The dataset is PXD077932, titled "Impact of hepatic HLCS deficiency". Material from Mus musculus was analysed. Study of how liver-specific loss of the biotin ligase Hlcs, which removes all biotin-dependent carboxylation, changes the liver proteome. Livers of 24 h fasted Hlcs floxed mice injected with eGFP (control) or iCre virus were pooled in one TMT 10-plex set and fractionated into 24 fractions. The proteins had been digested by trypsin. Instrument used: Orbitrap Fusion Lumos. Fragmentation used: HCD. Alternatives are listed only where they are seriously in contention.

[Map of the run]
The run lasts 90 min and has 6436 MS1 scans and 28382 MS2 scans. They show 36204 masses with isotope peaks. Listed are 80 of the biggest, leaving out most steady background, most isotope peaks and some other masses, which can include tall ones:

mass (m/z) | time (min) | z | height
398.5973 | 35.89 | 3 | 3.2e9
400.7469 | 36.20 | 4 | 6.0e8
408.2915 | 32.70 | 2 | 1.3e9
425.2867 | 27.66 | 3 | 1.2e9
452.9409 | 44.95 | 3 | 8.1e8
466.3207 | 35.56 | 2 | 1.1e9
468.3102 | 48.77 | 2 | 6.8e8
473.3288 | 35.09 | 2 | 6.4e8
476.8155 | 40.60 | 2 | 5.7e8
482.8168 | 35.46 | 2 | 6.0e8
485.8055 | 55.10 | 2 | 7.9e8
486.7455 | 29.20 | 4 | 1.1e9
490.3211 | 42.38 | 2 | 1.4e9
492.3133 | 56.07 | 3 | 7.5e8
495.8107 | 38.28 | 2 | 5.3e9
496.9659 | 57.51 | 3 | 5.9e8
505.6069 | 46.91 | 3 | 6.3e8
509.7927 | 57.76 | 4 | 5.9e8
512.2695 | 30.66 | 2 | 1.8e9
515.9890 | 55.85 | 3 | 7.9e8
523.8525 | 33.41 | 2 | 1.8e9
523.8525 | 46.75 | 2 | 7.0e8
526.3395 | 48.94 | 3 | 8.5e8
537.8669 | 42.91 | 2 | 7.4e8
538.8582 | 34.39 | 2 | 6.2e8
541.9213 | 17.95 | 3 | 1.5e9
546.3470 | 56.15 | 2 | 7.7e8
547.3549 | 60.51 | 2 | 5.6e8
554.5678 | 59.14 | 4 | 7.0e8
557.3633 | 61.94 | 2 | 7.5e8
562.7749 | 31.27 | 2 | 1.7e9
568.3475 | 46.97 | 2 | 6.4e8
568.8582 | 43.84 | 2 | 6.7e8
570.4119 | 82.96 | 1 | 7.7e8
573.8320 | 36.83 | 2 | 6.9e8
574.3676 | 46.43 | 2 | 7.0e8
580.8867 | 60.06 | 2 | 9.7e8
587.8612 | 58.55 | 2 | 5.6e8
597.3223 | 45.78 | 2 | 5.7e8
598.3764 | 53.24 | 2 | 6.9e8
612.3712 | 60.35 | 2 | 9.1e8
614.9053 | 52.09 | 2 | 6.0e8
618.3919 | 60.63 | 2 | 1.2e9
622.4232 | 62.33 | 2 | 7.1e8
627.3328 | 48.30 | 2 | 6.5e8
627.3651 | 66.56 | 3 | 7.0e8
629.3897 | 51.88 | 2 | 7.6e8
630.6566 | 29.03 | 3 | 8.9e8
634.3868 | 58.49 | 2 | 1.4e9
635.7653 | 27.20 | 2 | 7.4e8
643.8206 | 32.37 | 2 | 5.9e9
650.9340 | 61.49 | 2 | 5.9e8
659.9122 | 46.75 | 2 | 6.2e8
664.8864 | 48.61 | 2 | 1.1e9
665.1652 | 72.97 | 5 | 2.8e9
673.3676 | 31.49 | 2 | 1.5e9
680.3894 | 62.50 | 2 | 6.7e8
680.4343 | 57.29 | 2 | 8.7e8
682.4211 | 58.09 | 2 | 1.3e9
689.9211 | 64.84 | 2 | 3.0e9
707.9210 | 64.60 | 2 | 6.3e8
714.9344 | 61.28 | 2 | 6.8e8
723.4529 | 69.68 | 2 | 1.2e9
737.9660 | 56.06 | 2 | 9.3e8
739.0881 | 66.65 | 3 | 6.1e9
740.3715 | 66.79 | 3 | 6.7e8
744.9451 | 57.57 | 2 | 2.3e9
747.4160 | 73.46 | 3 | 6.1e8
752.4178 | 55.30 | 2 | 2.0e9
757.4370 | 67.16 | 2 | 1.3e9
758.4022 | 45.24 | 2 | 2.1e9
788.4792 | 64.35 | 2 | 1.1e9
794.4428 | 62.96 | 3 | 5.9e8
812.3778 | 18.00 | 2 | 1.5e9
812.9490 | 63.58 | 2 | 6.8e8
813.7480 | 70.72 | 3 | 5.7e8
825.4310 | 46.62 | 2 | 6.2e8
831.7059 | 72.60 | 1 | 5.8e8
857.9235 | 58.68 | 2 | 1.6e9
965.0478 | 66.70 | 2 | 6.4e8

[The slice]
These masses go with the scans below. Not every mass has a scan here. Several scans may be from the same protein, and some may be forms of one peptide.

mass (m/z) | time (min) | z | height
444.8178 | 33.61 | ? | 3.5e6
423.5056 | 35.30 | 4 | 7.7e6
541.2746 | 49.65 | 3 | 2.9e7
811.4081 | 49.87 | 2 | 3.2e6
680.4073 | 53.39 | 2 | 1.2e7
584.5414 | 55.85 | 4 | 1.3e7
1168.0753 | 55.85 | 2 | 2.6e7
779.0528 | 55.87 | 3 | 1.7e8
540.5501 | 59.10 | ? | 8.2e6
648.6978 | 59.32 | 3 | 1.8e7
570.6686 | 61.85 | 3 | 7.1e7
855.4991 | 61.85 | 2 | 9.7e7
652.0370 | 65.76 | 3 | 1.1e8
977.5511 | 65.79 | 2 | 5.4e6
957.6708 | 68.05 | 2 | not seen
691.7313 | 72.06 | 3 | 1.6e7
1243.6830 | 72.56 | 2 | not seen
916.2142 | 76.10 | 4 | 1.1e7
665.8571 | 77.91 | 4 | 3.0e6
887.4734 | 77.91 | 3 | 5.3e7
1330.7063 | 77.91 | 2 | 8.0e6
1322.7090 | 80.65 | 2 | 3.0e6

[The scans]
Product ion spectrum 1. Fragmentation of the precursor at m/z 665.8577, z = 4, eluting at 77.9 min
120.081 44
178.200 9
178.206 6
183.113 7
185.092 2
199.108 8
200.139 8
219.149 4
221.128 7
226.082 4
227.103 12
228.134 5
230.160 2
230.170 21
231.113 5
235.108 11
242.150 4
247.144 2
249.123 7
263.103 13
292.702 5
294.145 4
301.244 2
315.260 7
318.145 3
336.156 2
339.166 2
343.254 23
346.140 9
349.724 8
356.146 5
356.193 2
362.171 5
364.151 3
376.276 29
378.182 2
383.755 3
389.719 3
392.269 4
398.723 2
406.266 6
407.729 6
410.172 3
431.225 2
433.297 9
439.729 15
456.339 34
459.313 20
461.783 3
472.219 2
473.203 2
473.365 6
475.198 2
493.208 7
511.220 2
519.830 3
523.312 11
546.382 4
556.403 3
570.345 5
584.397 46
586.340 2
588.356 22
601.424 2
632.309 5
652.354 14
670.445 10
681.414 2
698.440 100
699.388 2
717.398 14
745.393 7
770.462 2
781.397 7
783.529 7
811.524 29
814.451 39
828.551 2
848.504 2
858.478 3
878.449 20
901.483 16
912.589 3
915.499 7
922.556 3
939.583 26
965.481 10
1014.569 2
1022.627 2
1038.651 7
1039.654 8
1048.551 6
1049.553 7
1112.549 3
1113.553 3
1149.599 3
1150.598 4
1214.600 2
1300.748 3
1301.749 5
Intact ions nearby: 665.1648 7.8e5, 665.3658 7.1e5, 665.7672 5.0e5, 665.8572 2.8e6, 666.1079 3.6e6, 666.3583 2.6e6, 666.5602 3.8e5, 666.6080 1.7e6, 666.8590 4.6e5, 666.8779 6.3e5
Assignments:
  376.276 y1
  523.312 y2
  652.354 y3
  781.397 y4
  878.449 y5
  439.729 y5 2+
  965.481 y6
  1112.549 y7
  343.254 b1
  456.339 b2
  584.397 b3
  698.440 b4
  811.524 b5
  939.583 b6
  1038.651 b7
  1300.748 b9
  459.313 y2-CH4SO
  588.356 y3-CH4SO
  717.398 y4-CH4SO
  814.451 y5-CH4SO
  407.729 y5-CH4SO 2+
  901.483 y6-CH4SO
  1048.551 y7-CH4SO
  1149.599 y8-CH4SO
  681.414 b4-NH3
  922.556 b6-NH3
  315.260 a1
  556.403 a3
  670.445 a4
  783.529 a5
  185.092 internal SP
  199.108 internal PE-CO
  200.139 internal NI-CO
  219.149 internal VF-CO
  221.128 internal FT-CO
  227.103 internal PE
  228.134 internal NI
  231.113 internal FT-H2O
  235.108 internal FS
  242.150 internal LQ
  247.144 internal VF
  249.123 internal FT
  263.103 internal FD
  318.145 internal TFS-H2O
  336.156 internal TFS
  346.140 internal DFT-H2O
  356.146 internal PEE
  356.193 internal LQN
  362.171 internal VFD
  364.151 internal DFT
  410.172 internal FDF
  511.220 internal FDFT
  120.081 immonium F
  230.170 whole tag
  1039.654 b7 13C
  1049.553 y7-CH4SO 13C
  1113.553 y7 13C
  1150.598 y8-CH4SO 13C
Match: (tmt)-ILQNIQVFDFTFSPEEM(ox)K(tmt) (99%)

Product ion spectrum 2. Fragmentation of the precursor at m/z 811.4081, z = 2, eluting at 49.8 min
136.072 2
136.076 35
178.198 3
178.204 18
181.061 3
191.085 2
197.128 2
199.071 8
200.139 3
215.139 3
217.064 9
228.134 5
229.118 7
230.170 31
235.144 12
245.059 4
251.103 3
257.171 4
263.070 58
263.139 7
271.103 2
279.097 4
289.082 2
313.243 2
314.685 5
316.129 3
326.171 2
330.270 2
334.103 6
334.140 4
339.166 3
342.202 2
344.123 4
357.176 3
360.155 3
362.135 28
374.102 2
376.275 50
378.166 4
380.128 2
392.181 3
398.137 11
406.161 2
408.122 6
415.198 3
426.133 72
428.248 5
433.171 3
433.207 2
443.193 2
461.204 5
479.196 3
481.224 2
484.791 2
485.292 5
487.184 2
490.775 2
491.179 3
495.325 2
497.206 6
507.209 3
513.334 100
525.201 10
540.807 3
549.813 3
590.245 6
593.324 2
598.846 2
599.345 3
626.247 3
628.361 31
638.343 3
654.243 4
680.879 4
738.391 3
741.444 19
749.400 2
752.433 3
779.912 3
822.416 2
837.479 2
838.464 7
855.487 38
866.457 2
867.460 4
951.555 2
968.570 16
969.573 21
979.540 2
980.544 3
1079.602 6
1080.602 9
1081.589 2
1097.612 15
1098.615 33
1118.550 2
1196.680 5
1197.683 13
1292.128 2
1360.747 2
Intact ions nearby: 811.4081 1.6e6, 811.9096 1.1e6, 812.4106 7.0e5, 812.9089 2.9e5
Assignments:
  376.275 y1
  513.334 y2
  628.361 y3
  741.444 y4
  855.487 y5
  428.248 y5 2+
  968.570 y6
  484.791 y6 2+
  1097.612 y7
  1196.680 y8
  598.846 y8 2+
  263.070 b2
  426.133 b3
  525.201 b4
  654.243 b5
  495.325 y2-H2O
  837.479 y5-H2O
  838.464 y5-NH3
  1079.602 y7-H2O
  199.071 b2-CH4SO
  245.059 b2-H2O
  362.135 b3-CH4SO
  408.122 b3-H2O
  461.204 b4-CH4SO
  590.245 b5-CH4SO
  398.137 a3
  497.206 a4
  626.247 a5
  200.139 internal IN-CO
  228.134 internal IN
  229.118 internal VE
  235.144 internal YV-CO
  251.103 internal DY-CO
  263.139 internal YV
  279.097 internal DY
  339.166 internal EIN-H2O
  342.202 internal VEI
  357.176 internal EIN
  378.166 internal DYV
  392.181 internal YVE
  507.209 internal DYVE
  136.076 immonium Y
  230.170 whole tag
  599.345 y8 2+ 13C
Match: M(ox)DYVEINIDHK(tmt) (99%)

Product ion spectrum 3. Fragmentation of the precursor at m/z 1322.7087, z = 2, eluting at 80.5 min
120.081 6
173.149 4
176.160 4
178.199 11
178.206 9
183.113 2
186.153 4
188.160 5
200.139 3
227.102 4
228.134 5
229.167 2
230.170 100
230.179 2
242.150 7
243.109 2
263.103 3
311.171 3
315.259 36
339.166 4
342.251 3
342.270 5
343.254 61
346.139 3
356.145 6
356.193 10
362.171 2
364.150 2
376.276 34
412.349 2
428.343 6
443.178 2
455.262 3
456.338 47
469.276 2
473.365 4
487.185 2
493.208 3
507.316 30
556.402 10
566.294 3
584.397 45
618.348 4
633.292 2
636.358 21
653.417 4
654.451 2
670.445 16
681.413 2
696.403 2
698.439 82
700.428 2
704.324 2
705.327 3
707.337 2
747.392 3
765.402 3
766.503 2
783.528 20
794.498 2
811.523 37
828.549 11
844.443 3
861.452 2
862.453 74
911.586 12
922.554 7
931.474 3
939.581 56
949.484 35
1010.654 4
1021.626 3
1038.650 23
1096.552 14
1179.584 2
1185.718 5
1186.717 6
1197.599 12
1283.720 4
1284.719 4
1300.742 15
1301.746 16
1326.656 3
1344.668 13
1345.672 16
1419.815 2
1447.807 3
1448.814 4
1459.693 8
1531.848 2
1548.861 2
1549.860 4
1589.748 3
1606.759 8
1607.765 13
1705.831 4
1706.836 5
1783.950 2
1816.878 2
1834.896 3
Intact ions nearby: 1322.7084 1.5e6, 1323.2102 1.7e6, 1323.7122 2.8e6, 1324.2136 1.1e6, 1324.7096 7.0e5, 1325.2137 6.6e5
Compared with scan 1, this peptide measures about 16.00 Da lighter. The peaks in common include that scan's b2, b3, b4, b5, b6, b7, b9 and y1. Shifted by that mass: scan 1's y2 to 507.316, y3 to 636.358, y4 to 765.402, y5 to 862.453, y6 to 949.484.
Assignments:
  376.276 y1
  507.316 y2
  636.358 y3
  765.402 y4
  862.453 y5
  949.484 y6
  1096.552 y7
  1197.599 y8
  1344.668 y9
  1459.693 y10
  1606.759 y11
  1705.831 y12
  343.254 b1
  456.338 b2
  584.397 b3
  698.439 b4
  811.523 b5
  939.581 b6
  1038.650 b7
  1185.718 b8
  1300.742 b9
  1447.807 b10
  1548.861 b11
  618.348 y3-H2O
  747.392 y4-H2O
  844.443 y5-H2O
  931.474 y6-H2O
  1179.584 y8-H2O
  1326.656 y9-H2O
  1589.748 y11-NH3
  1816.878 y13-NH3
  681.413 b4-NH3
  794.498 b5-NH3
  922.554 b6-NH3
  1021.626 b7-NH3
  1283.720 b9-NH3
  315.259 a1
  428.343 a2
  556.402 a3
  670.445 a4
  783.528 a5
  911.586 a6
  1010.654 a7
  1419.815 a10
  200.139 internal NI-CO
  227.102 internal PE
  228.134 internal NI
  242.150 internal LQ
  243.109 internal QN
  263.103 internal FD
  346.139 internal DFT-H2O
  356.145 internal PEE
  356.193 internal LQN
  362.171 internal VFD
  364.150 internal DFT
  443.178 internal SPEE
  455.262 internal NIQV
  469.276 internal LQNI
  487.185 internal PEEM
  120.081 immonium F
  230.170 whole tag
  1186.717 b8 13C
  1284.719 b9-NH3 13C
  1301.746 b9 13C
  1345.672 y9 13C
  1448.814 b10 13C
  1549.860 b11 13C
  1607.765 y11 13C
  1706.836 y12 13C
Match: (tmt)-ILQNIQVFDFTFSPEEMK(tmt) (99%)

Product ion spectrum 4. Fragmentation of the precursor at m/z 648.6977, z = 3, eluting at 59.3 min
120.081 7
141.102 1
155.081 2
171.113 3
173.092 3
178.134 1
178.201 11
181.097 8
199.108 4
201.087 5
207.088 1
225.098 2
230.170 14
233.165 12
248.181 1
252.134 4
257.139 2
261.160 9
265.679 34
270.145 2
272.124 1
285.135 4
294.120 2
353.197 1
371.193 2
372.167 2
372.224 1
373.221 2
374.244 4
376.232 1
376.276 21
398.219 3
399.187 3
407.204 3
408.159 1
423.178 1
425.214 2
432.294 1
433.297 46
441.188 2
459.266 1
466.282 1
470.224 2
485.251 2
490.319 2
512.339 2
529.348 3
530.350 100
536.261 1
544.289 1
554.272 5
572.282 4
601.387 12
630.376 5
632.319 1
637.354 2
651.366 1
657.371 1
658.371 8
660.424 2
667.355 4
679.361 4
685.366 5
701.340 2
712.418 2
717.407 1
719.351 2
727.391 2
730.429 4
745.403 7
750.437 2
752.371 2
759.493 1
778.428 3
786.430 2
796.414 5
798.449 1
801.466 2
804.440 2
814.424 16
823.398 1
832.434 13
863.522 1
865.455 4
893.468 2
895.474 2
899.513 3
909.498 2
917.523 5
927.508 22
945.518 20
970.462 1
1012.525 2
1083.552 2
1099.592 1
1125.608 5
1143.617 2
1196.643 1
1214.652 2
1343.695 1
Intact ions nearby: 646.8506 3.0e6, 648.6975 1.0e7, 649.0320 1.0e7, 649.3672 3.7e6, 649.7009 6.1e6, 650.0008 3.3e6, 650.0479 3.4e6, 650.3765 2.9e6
Assignments:
  376.276 y1
  433.297 y2
  530.350 y3
  265.679 y3 2+
  601.387 y4
  730.429 y5
  801.466 y6
  261.160 b2
  374.244 b3
  658.371 b5
  745.403 b6
  832.434 b7
  945.518 b8
  1143.617 b10
  1214.652 b11
  1343.695 b12
  512.339 y3-H2O
  712.418 y5-H2O
  727.391 b6-H2O
  814.424 b7-H2O
  927.508 b8-H2O
  1125.608 b10-H2O
  1196.643 b11-H2O
  233.165 a2
  630.376 a5
  717.407 a6
  804.440 a7
  917.523 a8
  155.081 internal PG
  171.113 internal PT-CO
  173.092 internal TA
  181.097 internal PT-H2O
  199.108 internal PT
  201.087 internal AE
  207.088 internal HS-H2O
  225.098 internal HS
  252.134 internal PTA-H2O
  257.139 internal FH-CO
  270.145 internal PTA
  272.124 internal AEA
  285.135 internal FH
  372.167 internal FHS
  398.219 internal IFH
  399.187 internal PTAE
  425.214 internal HSSL
  470.224 internal PTAEA
  485.251 internal IFHS
  120.081 immonium F
  230.170 whole tag
Match: LFIFHSSLPTAEAPGK(tmt) (99%)

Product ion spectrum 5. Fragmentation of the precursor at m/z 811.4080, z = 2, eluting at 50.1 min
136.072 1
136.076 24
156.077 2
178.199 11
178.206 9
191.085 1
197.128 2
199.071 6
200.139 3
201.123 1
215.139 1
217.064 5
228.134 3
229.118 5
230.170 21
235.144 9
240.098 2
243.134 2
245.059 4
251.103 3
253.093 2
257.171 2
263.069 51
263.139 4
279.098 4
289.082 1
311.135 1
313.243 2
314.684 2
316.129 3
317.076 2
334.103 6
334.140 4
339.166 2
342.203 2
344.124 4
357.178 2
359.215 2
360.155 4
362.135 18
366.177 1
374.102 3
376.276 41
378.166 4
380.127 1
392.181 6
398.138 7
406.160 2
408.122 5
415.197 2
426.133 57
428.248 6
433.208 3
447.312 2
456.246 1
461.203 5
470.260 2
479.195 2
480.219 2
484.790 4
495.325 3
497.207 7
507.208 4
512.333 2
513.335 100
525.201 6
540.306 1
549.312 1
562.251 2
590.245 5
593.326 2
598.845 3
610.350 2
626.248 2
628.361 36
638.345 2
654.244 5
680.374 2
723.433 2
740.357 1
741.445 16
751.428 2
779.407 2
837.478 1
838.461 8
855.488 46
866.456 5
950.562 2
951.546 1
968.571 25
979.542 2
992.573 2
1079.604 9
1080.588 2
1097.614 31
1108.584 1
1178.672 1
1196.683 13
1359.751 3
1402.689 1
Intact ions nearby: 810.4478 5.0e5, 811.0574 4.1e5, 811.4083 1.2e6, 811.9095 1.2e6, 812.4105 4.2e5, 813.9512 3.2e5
Same precursor as scan 2 and at about the same time. Shared peaks include that scan's y4, y5, y5 2+, y6, y6 2+, y7, y8 and y8 2+.
Assignments:
  376.276 y1
  513.335 y2
  628.361 y3
  741.445 y4
  855.488 y5
  428.248 y5 2+
  968.571 y6
  484.790 y6 2+
  1097.614 y7
  549.312 y7 2+
  1196.683 y8
  598.845 y8 2+
  1359.751 y9
  680.374 y9 2+
  263.069 b2
  426.133 b3
  525.201 b4
  654.244 b5
  495.325 y2-H2O
  610.350 y3-H2O
  723.433 y4-H2O
  837.478 y5-H2O
  838.461 y5-NH3
  950.562 y6-H2O
  951.546 y6-NH3
  1079.604 y7-H2O
  1080.588 y7-NH3
  540.306 y7-H2O 2+
  1178.672 y8-H2O
  199.071 b2-CH4SO
  245.059 b2-H2O
  362.135 b3-CH4SO
  408.122 b3-H2O
  461.203 b4-CH4SO
  590.245 b5-CH4SO
  398.138 a3
  497.207 a4
  626.248 a5
  779.407 parent-CH4SO 2+
  200.139 internal IN-CO
  201.123 internal VE-CO
  215.139 internal EI-CO
  228.134 internal IN
  229.118 internal VE
  235.144 internal YV-CO
  243.134 internal EI
  251.103 internal DY-CO
  253.093 internal DH
  263.139 internal YV
  279.098 internal DY
  339.166 internal EIN-H2O
  342.203 internal VEI
  357.178 internal EIN
  366.177 internal IDH
  378.166 internal DYV
  392.181 internal YVE
  456.246 internal VEIN
  470.260 internal EINI
  480.219 internal NIDH
  507.208 internal DYVE
  136.076 immonium Y
  230.170 whole tag
Match: M(ox)DYVEINIDHK(tmt) (99%)

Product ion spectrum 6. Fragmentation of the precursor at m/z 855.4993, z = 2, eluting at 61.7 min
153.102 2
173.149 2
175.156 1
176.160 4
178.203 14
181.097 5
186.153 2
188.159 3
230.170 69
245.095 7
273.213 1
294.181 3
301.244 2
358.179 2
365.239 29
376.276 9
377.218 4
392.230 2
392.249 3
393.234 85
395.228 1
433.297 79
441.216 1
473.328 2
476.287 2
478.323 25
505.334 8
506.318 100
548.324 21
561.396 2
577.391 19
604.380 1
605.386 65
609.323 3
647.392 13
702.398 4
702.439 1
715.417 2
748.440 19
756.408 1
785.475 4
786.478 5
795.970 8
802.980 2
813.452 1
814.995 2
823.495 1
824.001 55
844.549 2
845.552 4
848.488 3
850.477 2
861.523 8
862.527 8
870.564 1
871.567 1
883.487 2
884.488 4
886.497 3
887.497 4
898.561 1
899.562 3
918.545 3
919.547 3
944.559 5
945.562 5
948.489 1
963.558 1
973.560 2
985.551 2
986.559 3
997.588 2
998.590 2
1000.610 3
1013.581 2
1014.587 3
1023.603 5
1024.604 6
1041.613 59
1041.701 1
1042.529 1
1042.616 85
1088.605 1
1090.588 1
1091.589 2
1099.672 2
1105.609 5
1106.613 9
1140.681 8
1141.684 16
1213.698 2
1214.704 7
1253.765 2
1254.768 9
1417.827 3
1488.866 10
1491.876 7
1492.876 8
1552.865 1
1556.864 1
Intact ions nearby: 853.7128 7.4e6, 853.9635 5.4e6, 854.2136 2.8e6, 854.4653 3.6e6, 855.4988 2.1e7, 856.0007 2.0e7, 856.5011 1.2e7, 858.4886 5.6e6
Assignments:
  376.276 y1
  433.297 y2
  548.324 y3
  647.392 y4
  748.440 y5
  861.523 y6
  1105.609 y8
  393.234 b1
  506.318 b2
  605.386 b3
  702.439 b4
  944.559 y7-CH4SO
  1041.613 y8-CH4SO
  1140.681 y9-CH4SO
  1253.765 y10-CH4SO
  785.475 b5-CH4SO
  898.561 b6-CH4SO
  1213.698 b9-CH4SO
  365.239 a1
  478.323 a2
  577.391 a3
  823.495 parent-CH4SO 2+
  245.095 internal PM(ox)
  358.179 internal PM(ox)I
  230.170 whole tag
  862.527 y6 13C
  945.562 y7-CH4SO 13C
Match: (tmt)-YIVPM(ox)ITVDGK(tmt) (99%)

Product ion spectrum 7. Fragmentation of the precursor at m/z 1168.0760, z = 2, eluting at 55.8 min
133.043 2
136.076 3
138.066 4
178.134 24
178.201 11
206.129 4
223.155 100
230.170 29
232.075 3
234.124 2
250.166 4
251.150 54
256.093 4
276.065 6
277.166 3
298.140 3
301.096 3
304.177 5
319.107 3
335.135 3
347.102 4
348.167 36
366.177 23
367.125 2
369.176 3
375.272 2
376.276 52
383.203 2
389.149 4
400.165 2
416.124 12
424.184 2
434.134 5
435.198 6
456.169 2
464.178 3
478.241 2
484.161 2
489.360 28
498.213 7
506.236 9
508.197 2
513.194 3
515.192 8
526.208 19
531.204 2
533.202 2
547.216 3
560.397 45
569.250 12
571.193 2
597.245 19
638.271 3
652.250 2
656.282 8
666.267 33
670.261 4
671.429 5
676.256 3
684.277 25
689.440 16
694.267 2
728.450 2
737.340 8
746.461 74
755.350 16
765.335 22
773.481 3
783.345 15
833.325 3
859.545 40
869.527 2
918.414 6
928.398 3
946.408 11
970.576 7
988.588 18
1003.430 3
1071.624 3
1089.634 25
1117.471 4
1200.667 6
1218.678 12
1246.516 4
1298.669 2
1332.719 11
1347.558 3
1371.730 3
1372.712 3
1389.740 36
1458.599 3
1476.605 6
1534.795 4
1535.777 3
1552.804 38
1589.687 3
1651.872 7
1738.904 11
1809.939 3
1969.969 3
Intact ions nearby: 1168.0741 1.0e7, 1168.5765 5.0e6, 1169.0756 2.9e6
Assignments:
  376.276 y1
  489.360 y2
  560.397 y3
  689.440 y4
  746.461 y5
  859.545 y6
  988.588 y7
  1089.634 y8
  1218.678 y9
  1332.719 y10
  1389.740 y11
  1552.804 y12
  1651.872 y13
  1738.904 y14
  1809.939 y15
  1969.969 y16
  251.150 b2
  366.177 b3
  526.208 b4
  597.245 b5
  684.277 b6
  783.345 b7
  946.408 b8
  1003.430 b9
  1117.471 b10
  1246.516 b11
  1347.558 b12
  1476.605 b13
  1589.687 b14
  671.429 y4-H2O
  728.450 y5-H2O
  970.576 y7-H2O
  1071.624 y8-H2O
  1200.667 y9-H2O
  1371.730 y11-H2O
  1372.712 y11-NH3
  1534.795 y12-H2O
  1535.777 y12-NH3
  348.167 b3-H2O
  508.197 b4-H2O
  666.267 b6-H2O
  765.335 b7-H2O
  928.398 b8-H2O
  1458.599 b13-H2O
  223.155 a2
  498.213 a4
  569.250 a5
  656.282 a6
  755.350 a7
  918.414 a8
  232.075 internal C(cam)A
  276.065 internal DC(cam)
  301.096 internal C(cam)AS-H2O
  319.107 internal C(cam)AS
  335.135 internal YGN
  347.102 internal DC(cam)A
  389.149 internal IDC(cam)
  434.134 internal DC(cam)AS
  464.178 internal YGNE
  133.043 immonium C(cam)
  136.076 immonium Y
  230.170 whole tag
Match: HIDC(cam)ASVYGNETEIGEALK(tmt) (99%)

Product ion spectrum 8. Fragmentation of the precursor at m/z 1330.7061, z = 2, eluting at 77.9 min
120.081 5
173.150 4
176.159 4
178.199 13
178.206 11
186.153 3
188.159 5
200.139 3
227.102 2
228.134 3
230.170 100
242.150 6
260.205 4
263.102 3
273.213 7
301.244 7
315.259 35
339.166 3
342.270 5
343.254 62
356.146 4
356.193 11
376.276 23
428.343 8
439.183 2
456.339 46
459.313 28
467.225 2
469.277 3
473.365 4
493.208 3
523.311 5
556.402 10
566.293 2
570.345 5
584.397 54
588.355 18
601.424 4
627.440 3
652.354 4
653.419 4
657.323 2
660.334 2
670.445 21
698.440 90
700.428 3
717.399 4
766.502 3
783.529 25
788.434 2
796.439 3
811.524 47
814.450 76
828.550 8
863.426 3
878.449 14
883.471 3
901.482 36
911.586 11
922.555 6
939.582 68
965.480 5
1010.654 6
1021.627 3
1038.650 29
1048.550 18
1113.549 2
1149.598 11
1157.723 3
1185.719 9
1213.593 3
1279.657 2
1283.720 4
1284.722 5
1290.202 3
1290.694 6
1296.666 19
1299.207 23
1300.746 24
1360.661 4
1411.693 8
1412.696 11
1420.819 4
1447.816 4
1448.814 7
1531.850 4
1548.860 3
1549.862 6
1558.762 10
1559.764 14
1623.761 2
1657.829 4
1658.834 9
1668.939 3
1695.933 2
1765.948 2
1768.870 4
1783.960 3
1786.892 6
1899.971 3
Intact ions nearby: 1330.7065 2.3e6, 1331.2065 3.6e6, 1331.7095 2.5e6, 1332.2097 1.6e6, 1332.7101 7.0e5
The same neutral mass as scan 1, in a different charge state and at about the same time. The peaks in common include that scan's b6, b7, b9, y1, y2, y3, y5 and y6.
Assignments:
  376.276 y1
  523.311 y2
  652.354 y3
  878.449 y5
  965.480 y6
  1213.593 y8
  1360.661 y9
  343.254 b1
  456.339 b2
  584.397 b3
  698.440 b4
  811.524 b5
  939.582 b6
  1038.650 b7
  1185.719 b8
  1300.746 b9
  1447.816 b10
  1548.860 b11
  1695.933 b12
  459.313 y2-CH4SO
  588.355 y3-CH4SO
  717.399 y4-CH4SO
  814.450 y5-CH4SO
  901.482 y6-CH4SO
  1048.550 y7-CH4SO
  1149.598 y8-CH4SO
  1296.666 y9-CH4SO
  1411.693 y10-CH4SO
  1558.762 y11-CH4SO
  1657.829 y12-CH4SO
  922.555 b6-NH3
  1021.627 b7-NH3
  1283.720 b9-NH3
  1765.948 b13-NH3
  315.259 a1
  428.343 a2
  556.402 a3
  670.445 a4
  783.529 a5
  911.586 a6
  1010.654 a7
  1157.723 a8
  200.139 internal NI-CO
  227.102 internal PE
  228.134 internal NI
  242.150 internal LQ
  263.102 internal FD
  356.146 internal PEE
  356.193 internal LQN
  469.277 internal LQNI
  120.081 immonium F
  230.170 whole tag
  1284.722 b9-NH3 13C
  1412.696 y10-CH4SO 13C
  1559.764 y11-CH4SO 13C
Match: (tmt)-ILQNIQVFDFTFSPEEM(ox)K(tmt) (99%)

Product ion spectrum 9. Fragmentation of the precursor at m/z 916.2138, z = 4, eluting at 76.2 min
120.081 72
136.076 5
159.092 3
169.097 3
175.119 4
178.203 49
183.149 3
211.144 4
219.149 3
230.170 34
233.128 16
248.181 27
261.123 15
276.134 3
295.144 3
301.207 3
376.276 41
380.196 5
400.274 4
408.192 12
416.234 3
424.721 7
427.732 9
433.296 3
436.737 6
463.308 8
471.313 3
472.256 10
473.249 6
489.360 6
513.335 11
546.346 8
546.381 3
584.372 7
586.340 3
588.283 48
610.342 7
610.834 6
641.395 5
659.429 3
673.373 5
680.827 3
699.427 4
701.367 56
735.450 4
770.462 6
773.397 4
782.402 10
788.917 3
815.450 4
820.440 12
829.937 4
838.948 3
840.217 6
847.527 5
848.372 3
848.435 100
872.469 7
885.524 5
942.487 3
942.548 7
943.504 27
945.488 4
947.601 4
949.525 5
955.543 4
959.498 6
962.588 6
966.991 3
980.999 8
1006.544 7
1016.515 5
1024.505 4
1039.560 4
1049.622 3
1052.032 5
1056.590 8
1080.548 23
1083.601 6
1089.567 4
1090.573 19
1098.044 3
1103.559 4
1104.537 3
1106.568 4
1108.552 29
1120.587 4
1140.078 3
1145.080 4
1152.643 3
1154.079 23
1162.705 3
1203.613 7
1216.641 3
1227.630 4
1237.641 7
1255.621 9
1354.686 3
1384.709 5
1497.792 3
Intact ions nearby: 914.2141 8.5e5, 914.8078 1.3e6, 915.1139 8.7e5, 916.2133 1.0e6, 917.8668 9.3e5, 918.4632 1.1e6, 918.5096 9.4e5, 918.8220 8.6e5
Assignments: nothing assigned
Match: no reliable match

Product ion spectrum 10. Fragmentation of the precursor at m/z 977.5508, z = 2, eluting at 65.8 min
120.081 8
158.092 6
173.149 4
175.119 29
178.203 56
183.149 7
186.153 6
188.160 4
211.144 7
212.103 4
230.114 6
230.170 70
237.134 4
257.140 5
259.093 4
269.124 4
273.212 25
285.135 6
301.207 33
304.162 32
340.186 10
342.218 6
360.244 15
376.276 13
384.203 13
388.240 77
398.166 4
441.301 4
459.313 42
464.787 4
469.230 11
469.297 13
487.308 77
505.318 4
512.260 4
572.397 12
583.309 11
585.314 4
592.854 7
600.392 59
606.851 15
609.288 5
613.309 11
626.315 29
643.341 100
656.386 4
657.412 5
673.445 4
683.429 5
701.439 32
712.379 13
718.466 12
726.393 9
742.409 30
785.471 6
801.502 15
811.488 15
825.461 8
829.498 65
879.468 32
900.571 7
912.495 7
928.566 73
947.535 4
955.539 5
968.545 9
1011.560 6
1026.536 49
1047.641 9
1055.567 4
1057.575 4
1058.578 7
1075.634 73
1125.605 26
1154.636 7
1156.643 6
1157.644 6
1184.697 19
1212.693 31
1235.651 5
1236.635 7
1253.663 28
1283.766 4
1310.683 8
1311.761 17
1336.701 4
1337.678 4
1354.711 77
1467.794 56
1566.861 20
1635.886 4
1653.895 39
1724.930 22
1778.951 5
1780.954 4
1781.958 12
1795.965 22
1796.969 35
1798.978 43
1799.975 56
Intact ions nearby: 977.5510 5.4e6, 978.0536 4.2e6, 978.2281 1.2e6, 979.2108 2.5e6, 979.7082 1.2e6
Assignments:
  175.119 y1
  304.162 y2
  643.341 y5
  742.409 y6
  879.468 y7
  1026.536 y8
  1125.605 y9
  1253.663 y10
  1354.711 y11
  1467.794 y12
  1566.861 y13
  1653.895 y14
  301.207 b1
  388.240 b2
  487.308 b3
  600.392 b4
  701.439 b5
  829.498 b6
  928.566 b7
  1075.634 b8
  1212.693 b9
  606.851 b9 2+
  1311.761 b10
  656.386 b10 2+
  158.092 y1-NH3
  626.315 y5-NH3
  1235.651 y10-H2O
  1236.635 y10-NH3
  1336.701 y11-H2O
  1337.678 y11-NH3
  1635.886 y14-H2O
  469.297 b3-H2O
  683.429 b5-H2O
  811.488 b6-H2O
  273.212 a1
  360.244 a2
  459.313 a3
  572.397 a4
  673.445 a5
  801.502 a6
  900.571 a7
  1047.641 a8
  1184.697 a9
  1283.766 a10
  968.545 parent-H2O 2+
  183.149 internal PL-CO
  211.144 internal PL
  212.103 internal TQ-H2O
  230.114 internal TQ
  237.134 internal HV
  257.140 internal FH-CO
  259.093 internal EE
  285.135 internal FH
  340.186 internal PLE
  384.203 internal VFH
  469.230 internal PLEE
  512.260 internal QVFH
  120.081 immonium F
  230.170 whole tag
Match: (tmt)-ASVITQVFHVPLEER (99%)

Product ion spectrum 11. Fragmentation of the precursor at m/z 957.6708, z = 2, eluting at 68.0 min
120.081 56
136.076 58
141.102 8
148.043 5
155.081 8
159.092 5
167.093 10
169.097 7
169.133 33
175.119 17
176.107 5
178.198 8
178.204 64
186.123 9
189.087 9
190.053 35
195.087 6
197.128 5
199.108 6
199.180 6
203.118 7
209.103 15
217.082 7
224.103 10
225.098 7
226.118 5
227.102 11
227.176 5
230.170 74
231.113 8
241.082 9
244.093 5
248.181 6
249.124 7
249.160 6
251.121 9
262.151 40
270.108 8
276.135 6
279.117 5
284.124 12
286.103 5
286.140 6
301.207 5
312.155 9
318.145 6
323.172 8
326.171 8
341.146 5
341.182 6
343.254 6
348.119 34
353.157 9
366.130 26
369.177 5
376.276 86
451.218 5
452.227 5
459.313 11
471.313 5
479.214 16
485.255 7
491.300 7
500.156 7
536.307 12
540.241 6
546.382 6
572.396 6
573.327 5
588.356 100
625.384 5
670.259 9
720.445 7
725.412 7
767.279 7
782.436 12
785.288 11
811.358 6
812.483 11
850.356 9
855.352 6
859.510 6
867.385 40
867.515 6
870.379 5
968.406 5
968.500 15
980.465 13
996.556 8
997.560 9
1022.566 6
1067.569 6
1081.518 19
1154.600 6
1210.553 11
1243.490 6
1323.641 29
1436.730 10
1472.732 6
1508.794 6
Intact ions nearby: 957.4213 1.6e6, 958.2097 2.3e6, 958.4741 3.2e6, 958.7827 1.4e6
Assignments: nothing assigned
Match: no confident match

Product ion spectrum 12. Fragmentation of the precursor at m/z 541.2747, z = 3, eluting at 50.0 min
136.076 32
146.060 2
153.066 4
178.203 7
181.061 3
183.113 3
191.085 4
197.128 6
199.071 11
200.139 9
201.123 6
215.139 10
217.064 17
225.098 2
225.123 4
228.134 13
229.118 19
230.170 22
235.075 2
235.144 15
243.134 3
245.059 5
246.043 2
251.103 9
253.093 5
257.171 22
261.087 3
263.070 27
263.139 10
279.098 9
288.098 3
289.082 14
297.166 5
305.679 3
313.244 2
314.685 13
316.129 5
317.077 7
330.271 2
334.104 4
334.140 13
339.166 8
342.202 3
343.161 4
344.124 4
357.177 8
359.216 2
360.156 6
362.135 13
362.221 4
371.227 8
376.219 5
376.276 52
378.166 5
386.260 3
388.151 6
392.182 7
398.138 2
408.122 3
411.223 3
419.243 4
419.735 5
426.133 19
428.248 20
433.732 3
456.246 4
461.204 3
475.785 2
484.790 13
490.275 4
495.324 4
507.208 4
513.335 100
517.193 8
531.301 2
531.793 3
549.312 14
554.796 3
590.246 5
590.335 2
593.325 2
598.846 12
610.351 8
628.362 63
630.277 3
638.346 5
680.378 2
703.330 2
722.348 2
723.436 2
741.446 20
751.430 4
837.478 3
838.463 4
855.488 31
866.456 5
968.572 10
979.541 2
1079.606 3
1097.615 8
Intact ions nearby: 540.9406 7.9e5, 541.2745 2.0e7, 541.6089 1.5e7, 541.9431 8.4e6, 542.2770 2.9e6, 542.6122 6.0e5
The same neutral mass as scan 2, at another charge and at about the same time. Recurring here: scan 2's y3, y4, y5, y5 2+, y6, y6 2+, y7 and y8 2+.
Assignments:
  376.276 y1
  513.335 y2
  257.171 y2 2+
  628.362 y3
  314.685 y3 2+
  741.446 y4
  371.227 y4 2+
  855.488 y5
  428.248 y5 2+
  968.572 y6
  484.790 y6 2+
  1097.615 y7
  549.312 y7 2+
  598.846 y8 2+
  680.378 y9 2+
  263.070 b2
  426.133 b3
  495.324 y2-H2O
  610.351 y3-H2O
  305.679 y3-H2O 2+
  723.436 y4-H2O
  362.221 y4-H2O 2+
  837.478 y5-H2O
  838.463 y5-NH3
  419.243 y5-H2O 2+
  419.735 y5-NH3 2+
  475.785 y6-H2O 2+
  1079.606 y7-H2O
  590.335 y8-NH3 2+
  199.071 b2-CH4SO
  245.059 b2-H2O
  362.135 b3-CH4SO
  408.122 b3-H2O
  461.204 b4-CH4SO
  590.246 b5-CH4SO
  703.330 b6-CH4SO
  235.075 a2
  398.138 a3
  200.139 internal IN-CO
  201.123 internal VE-CO
  215.139 internal EI-CO
  225.098 internal DH-CO
  225.123 internal EI-H2O
  228.134 internal IN
  229.118 internal VE
  235.144 internal YV-CO
  243.134 internal EI
  251.103 internal DY-CO
  253.093 internal DH
  263.139 internal YV
  279.098 internal DY
  339.166 internal EIN-H2O
  342.202 internal VEI
  343.161 internal NID
  357.177 internal EIN
  378.166 internal DYV
  392.182 internal YVE
  456.246 internal VEIN
  507.208 internal DYVE
  136.076 immonium Y
  230.170 whole tag
Match: M(ox)DYVEINIDHK(tmt) (99%)

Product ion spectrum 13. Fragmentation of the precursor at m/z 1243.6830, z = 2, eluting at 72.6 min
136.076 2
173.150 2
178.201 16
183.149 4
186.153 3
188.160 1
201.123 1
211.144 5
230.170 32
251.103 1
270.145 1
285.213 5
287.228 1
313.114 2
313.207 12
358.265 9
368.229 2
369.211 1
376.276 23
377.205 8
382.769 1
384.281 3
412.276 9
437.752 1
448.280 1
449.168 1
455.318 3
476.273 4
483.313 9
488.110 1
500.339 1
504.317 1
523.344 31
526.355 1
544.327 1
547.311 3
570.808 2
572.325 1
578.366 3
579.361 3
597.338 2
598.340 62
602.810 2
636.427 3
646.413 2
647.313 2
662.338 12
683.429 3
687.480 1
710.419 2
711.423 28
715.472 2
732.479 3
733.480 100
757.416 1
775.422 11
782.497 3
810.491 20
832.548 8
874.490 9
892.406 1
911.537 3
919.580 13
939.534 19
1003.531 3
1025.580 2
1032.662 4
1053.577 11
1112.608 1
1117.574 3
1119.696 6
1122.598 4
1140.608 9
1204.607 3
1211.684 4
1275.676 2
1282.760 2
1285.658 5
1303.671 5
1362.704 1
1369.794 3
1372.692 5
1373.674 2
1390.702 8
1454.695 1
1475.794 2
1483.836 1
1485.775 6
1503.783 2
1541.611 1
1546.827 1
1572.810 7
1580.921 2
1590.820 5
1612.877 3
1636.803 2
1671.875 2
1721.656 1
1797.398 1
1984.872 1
Assignments:
  376.276 y1
  523.344 y2
  636.427 y3
  733.480 y4
  832.548 y5
  919.580 y6
  1032.662 y7
  1119.696 y8
  1282.760 y9
  1369.794 y10
  1483.836 y11
  1612.877 y12
  377.205 b1
  476.273 b2
  547.311 b3
  662.338 b4
  775.422 b5
  874.490 b6
  1003.531 b7
  1117.574 b8
  1204.607 b9
  1454.695 b11
  358.265 y1-H2O
  715.472 y4-H2O
  412.276 b2-CH4SO
  483.313 b3-CH4SO
  598.340 b4-CH4SO
  711.423 b5-CH4SO
  757.416 b5-H2O
  810.491 b6-CH4SO
  939.534 b7-CH4SO
  1053.577 b8-CH4SO
  1140.608 b9-CH4SO
  1303.671 b10-CH4SO
  1390.702 b11-CH4SO
  1503.783 b12-CH4SO
  1590.820 b13-CH4SO
  1636.803 b13-H2O
  448.280 a2
  1211.684 parent-CH4SO 2+
  183.149 internal PI-CO
  201.123 internal SI
  211.144 internal PI
  251.103 internal SY
  136.076 immonium Y
  230.170 whole tag
Match: (tmt)-M(ox)VADLVENSYSISVPIFK(tmt) (99%)

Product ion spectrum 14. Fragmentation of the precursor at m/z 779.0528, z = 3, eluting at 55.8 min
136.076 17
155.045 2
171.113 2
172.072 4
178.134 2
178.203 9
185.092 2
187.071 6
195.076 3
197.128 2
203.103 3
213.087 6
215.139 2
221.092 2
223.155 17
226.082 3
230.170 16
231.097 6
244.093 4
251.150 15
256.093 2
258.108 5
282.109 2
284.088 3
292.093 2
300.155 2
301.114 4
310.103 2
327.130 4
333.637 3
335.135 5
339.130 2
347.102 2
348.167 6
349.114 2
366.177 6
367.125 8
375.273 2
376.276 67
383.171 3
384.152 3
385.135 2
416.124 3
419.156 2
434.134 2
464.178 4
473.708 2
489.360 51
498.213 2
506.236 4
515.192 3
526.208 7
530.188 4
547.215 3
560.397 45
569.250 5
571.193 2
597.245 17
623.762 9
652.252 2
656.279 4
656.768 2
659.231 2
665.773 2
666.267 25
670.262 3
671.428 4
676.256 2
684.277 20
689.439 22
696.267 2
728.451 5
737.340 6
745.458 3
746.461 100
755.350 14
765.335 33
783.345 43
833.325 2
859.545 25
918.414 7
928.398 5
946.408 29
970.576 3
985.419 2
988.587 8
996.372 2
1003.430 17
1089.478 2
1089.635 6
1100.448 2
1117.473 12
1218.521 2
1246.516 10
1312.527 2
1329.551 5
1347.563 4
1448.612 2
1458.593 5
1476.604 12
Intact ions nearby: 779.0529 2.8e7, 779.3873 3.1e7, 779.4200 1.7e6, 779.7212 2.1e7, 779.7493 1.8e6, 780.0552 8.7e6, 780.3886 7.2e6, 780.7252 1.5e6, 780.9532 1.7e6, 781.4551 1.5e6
Same neutral mass as scan 7, in a different charge state and at about the same time. The peaks in common include that scan's y1, y2, y3, y4, y5, y6, y7 and y8.
Assignments:
  376.276 y1
  489.360 y2
  560.397 y3
  689.439 y4
  746.461 y5
  859.545 y6
  988.587 y7
  1089.635 y8
  251.150 b2
  366.177 b3
  526.208 b4
  597.245 b5
  684.277 b6
  783.345 b7
  946.408 b8
  473.708 b8 2+
  1003.430 b9
  1117.473 b10
  1246.516 b11
  623.762 b11 2+
  1347.563 b12
  1476.604 b13
  671.428 y4-H2O
  728.451 y5-H2O
  970.576 y7-H2O
  348.167 b3-H2O
  666.267 b6-H2O
  333.637 b6-H2O 2+
  765.335 b7-H2O
  383.171 b7-H2O 2+
  928.398 b8-H2O
  985.419 b9-H2O
  1100.448 b10-NH3
  1329.551 b12-H2O
  665.773 b12-NH3 2+
  1458.593 b13-H2O
  223.155 a2
  498.213 a4
  569.250 a5
  656.279 a6
  755.350 a7
  918.414 a8
  1089.478 a10
  1218.521 a11
  1448.612 a13
  171.113 internal IG
  172.072 internal GN
  187.071 internal GE
  203.103 internal ET-CO
  213.087 internal ET-H2O
  221.092 internal YG
  226.082 internal NE-H2O
  231.097 internal ET
  244.093 internal NE
  258.108 internal GEA
  300.155 internal EIG
  301.114 internal GNE
  335.135 internal YGN
  347.102 internal DC(cam)A
  434.134 internal DC(cam)AS
  464.178 internal YGNE
  136.076 immonium Y
  230.170 whole tag
Match: HIDC(cam)ASVYGNETEIGEALK(tmt) (99%)

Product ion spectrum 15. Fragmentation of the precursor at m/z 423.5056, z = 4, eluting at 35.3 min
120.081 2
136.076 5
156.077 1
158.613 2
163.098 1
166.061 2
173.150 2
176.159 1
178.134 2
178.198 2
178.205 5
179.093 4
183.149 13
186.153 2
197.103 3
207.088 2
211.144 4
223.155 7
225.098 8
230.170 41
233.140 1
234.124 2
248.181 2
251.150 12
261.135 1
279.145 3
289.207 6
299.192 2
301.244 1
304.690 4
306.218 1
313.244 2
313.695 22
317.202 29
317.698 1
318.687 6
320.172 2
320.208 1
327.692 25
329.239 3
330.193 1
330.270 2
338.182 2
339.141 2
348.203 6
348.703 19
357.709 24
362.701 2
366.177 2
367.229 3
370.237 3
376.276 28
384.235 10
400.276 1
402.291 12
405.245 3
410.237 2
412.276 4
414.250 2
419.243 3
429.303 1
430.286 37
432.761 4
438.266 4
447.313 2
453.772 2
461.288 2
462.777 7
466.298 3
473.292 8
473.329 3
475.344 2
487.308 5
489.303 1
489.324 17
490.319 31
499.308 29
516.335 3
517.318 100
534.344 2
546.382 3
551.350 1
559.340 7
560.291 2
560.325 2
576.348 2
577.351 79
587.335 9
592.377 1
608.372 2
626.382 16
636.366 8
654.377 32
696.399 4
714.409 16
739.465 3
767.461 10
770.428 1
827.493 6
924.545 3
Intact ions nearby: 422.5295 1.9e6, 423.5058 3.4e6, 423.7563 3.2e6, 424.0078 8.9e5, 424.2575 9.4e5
Assignments:
  376.276 y1
  490.319 y2
  577.351 y3
  714.409 y4
  357.709 y4 2+
  827.493 y5
  414.250 y5 2+
  924.545 y6
  462.777 y6 2+
  317.202 b1
  430.286 b2
  517.318 b3
  654.377 b4
  327.692 b4 2+
  767.461 b5
  384.235 b5 2+
  432.761 b6 2+
  489.303 b7 2+
  473.292 y2-NH3
  559.340 y3-H2O
  560.325 y3-NH3
  696.399 y4-H2O
  348.703 y4-H2O 2+
  405.245 y5-H2O 2+
  453.772 y6-H2O 2+
  412.276 b2-H2O
  499.308 b3-H2O
  636.366 b4-H2O
  318.687 b4-H2O 2+
  289.207 a1
  402.291 a2
  489.324 a3
  626.382 a4
  739.465 a5
  183.149 internal LP-CO
  197.103 internal SH-CO
  207.088 internal SH-H2O
  211.144 internal LP
  223.155 internal HL-CO
  225.098 internal SH
  251.150 internal HL
  320.172 internal LSH-H2O
  338.182 internal LSH
  339.141 internal HSN
  348.203 internal HLP
  461.288 internal HLPL
  230.170 whole tag
Match: (tmt)-SLSHLPLHSNK(tmt) (99%)

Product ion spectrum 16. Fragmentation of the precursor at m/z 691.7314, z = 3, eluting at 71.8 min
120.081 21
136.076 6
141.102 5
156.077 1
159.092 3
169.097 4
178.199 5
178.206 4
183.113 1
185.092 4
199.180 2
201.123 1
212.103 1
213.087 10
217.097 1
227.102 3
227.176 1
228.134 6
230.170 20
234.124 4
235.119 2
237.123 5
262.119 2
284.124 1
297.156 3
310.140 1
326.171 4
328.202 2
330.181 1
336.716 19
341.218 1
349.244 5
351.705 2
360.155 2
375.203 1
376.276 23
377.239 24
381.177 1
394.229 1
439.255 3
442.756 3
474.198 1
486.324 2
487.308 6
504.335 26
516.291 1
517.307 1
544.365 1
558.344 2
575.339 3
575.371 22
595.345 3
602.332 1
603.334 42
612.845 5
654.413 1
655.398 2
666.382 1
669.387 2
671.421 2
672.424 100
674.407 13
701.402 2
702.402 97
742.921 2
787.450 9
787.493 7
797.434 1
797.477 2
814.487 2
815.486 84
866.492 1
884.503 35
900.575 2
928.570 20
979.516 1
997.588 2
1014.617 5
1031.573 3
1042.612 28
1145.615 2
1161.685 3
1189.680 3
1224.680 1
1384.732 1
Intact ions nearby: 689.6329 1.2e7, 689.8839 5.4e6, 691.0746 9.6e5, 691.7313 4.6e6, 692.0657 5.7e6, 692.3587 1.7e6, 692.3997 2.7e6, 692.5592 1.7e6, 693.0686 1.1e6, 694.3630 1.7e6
Assignments:
  376.276 y1
  504.335 y2
  575.371 y3
  672.424 y4
  336.716 y4 2+
  787.450 y5
  394.229 y5 2+
  884.503 y6
  442.756 y6 2+
  1031.573 y7
  516.291 y7 2+
  1145.615 y8
  377.239 b1
  603.334 b3
  702.402 b4
  815.486 b5
  928.570 b6
  1042.612 b7
  1189.680 b8
  486.324 y2-H2O
  487.308 y2-NH3
  558.344 y3-NH3
  654.413 y4-H2O
  655.398 y4-NH3
  328.202 y4-NH3 2+
  866.492 y6-H2O
  797.477 b5-H2O
  1384.732 b10-NH3
  349.244 a1
  575.339 a3
  674.407 a4
  787.493 a5
  900.575 a6
  1014.617 a7
  1161.685 a8
  141.102 internal PA-CO
  169.097 internal PA
  185.092 internal PD-CO
  199.180 internal II-CO
  213.087 internal PD
  227.102 internal PE
  227.176 internal II
  228.134 internal IN
  234.124 internal NF-CO
  262.119 internal NF
  284.124 internal DPA
  297.156 internal PAQ
  310.140 internal PDP
  326.171 internal PEV
  341.218 internal IIN
  360.155 internal FPD
  375.203 internal INF
  381.177 internal PDPA
  439.255 internal PEVI
  474.198 internal NFPD
  666.382 internal PEVIIN
  120.081 immonium F
  230.170 whole tag
Match: (tmt)-FPEVIINFPDPAQK(tmt) (99%)

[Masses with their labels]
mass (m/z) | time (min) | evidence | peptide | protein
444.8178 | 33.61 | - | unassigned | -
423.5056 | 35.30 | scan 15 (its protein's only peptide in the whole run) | (tmt)-SLSHLPLHSNK(tmt) | Tmem106b (rests on one peptide)
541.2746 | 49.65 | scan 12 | M(ox)DYVEINIDHK(tmt) | Hdlbp
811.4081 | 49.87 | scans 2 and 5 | M(ox)DYVEINIDHK(tmt) | Hdlbp
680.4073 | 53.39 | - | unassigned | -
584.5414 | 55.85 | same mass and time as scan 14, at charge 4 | HIDC(cam)ASVYGNETEIGEALK(tmt) | Akr1a1
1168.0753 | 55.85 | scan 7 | HIDC(cam)ASVYGNETEIGEALK(tmt) | Akr1a1
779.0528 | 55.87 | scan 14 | HIDC(cam)ASVYGNETEIGEALK(tmt) | Akr1a1
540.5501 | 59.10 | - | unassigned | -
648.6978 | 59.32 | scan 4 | LFIFHSSLPTAEAPGK(tmt) | Sec24d
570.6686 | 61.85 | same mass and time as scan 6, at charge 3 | (tmt)-YIVPM(ox)ITVDGK(tmt) | Akr1a1
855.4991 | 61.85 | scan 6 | (tmt)-YIVPM(ox)ITVDGK(tmt) | Akr1a1
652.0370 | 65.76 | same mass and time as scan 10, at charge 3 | (tmt)-ASVITQVFHVPLEER | Hdlbp
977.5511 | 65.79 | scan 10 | (tmt)-ASVITQVFHVPLEER | Hdlbp
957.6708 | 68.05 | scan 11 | unassigned | -
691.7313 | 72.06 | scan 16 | (tmt)-FPEVIINFPDPAQK(tmt) | Hdlbp
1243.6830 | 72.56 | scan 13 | (tmt)-M(ox)VADLVENSYSISVPIFK(tmt) | Hdlbp
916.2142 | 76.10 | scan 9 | unassigned | -
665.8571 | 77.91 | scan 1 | (tmt)-ILQNIQVFDFTFSPEEM(ox)K(tmt) | Akr1a1
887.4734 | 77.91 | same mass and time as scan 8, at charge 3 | (tmt)-ILQNIQVFDFTFSPEEM(ox)K(tmt) | Akr1a1
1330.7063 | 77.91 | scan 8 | (tmt)-ILQNIQVFDFTFSPEEM(ox)K(tmt) | Akr1a1
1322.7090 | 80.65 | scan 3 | (tmt)-ILQNIQVFDFTFSPEEMK(tmt) | Akr1a1

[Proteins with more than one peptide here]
- Scans 1, 3, 6, 7, 8 and 14: 3 peptides of Aldo-keto reductase family 1 member A1 (Akr1a1, Q9JII6). These scans cover residues 43-61, 270-287 and 298-308 of its 325 residues.
- Scans 2, 5, 10, 12, 13 and 16: 4 peptides of Vigilin (Hdlbp, Q8VDJ3). These scans cover residues 73-87, 435-445, 537-550 and 573-590 of its 1268 residues.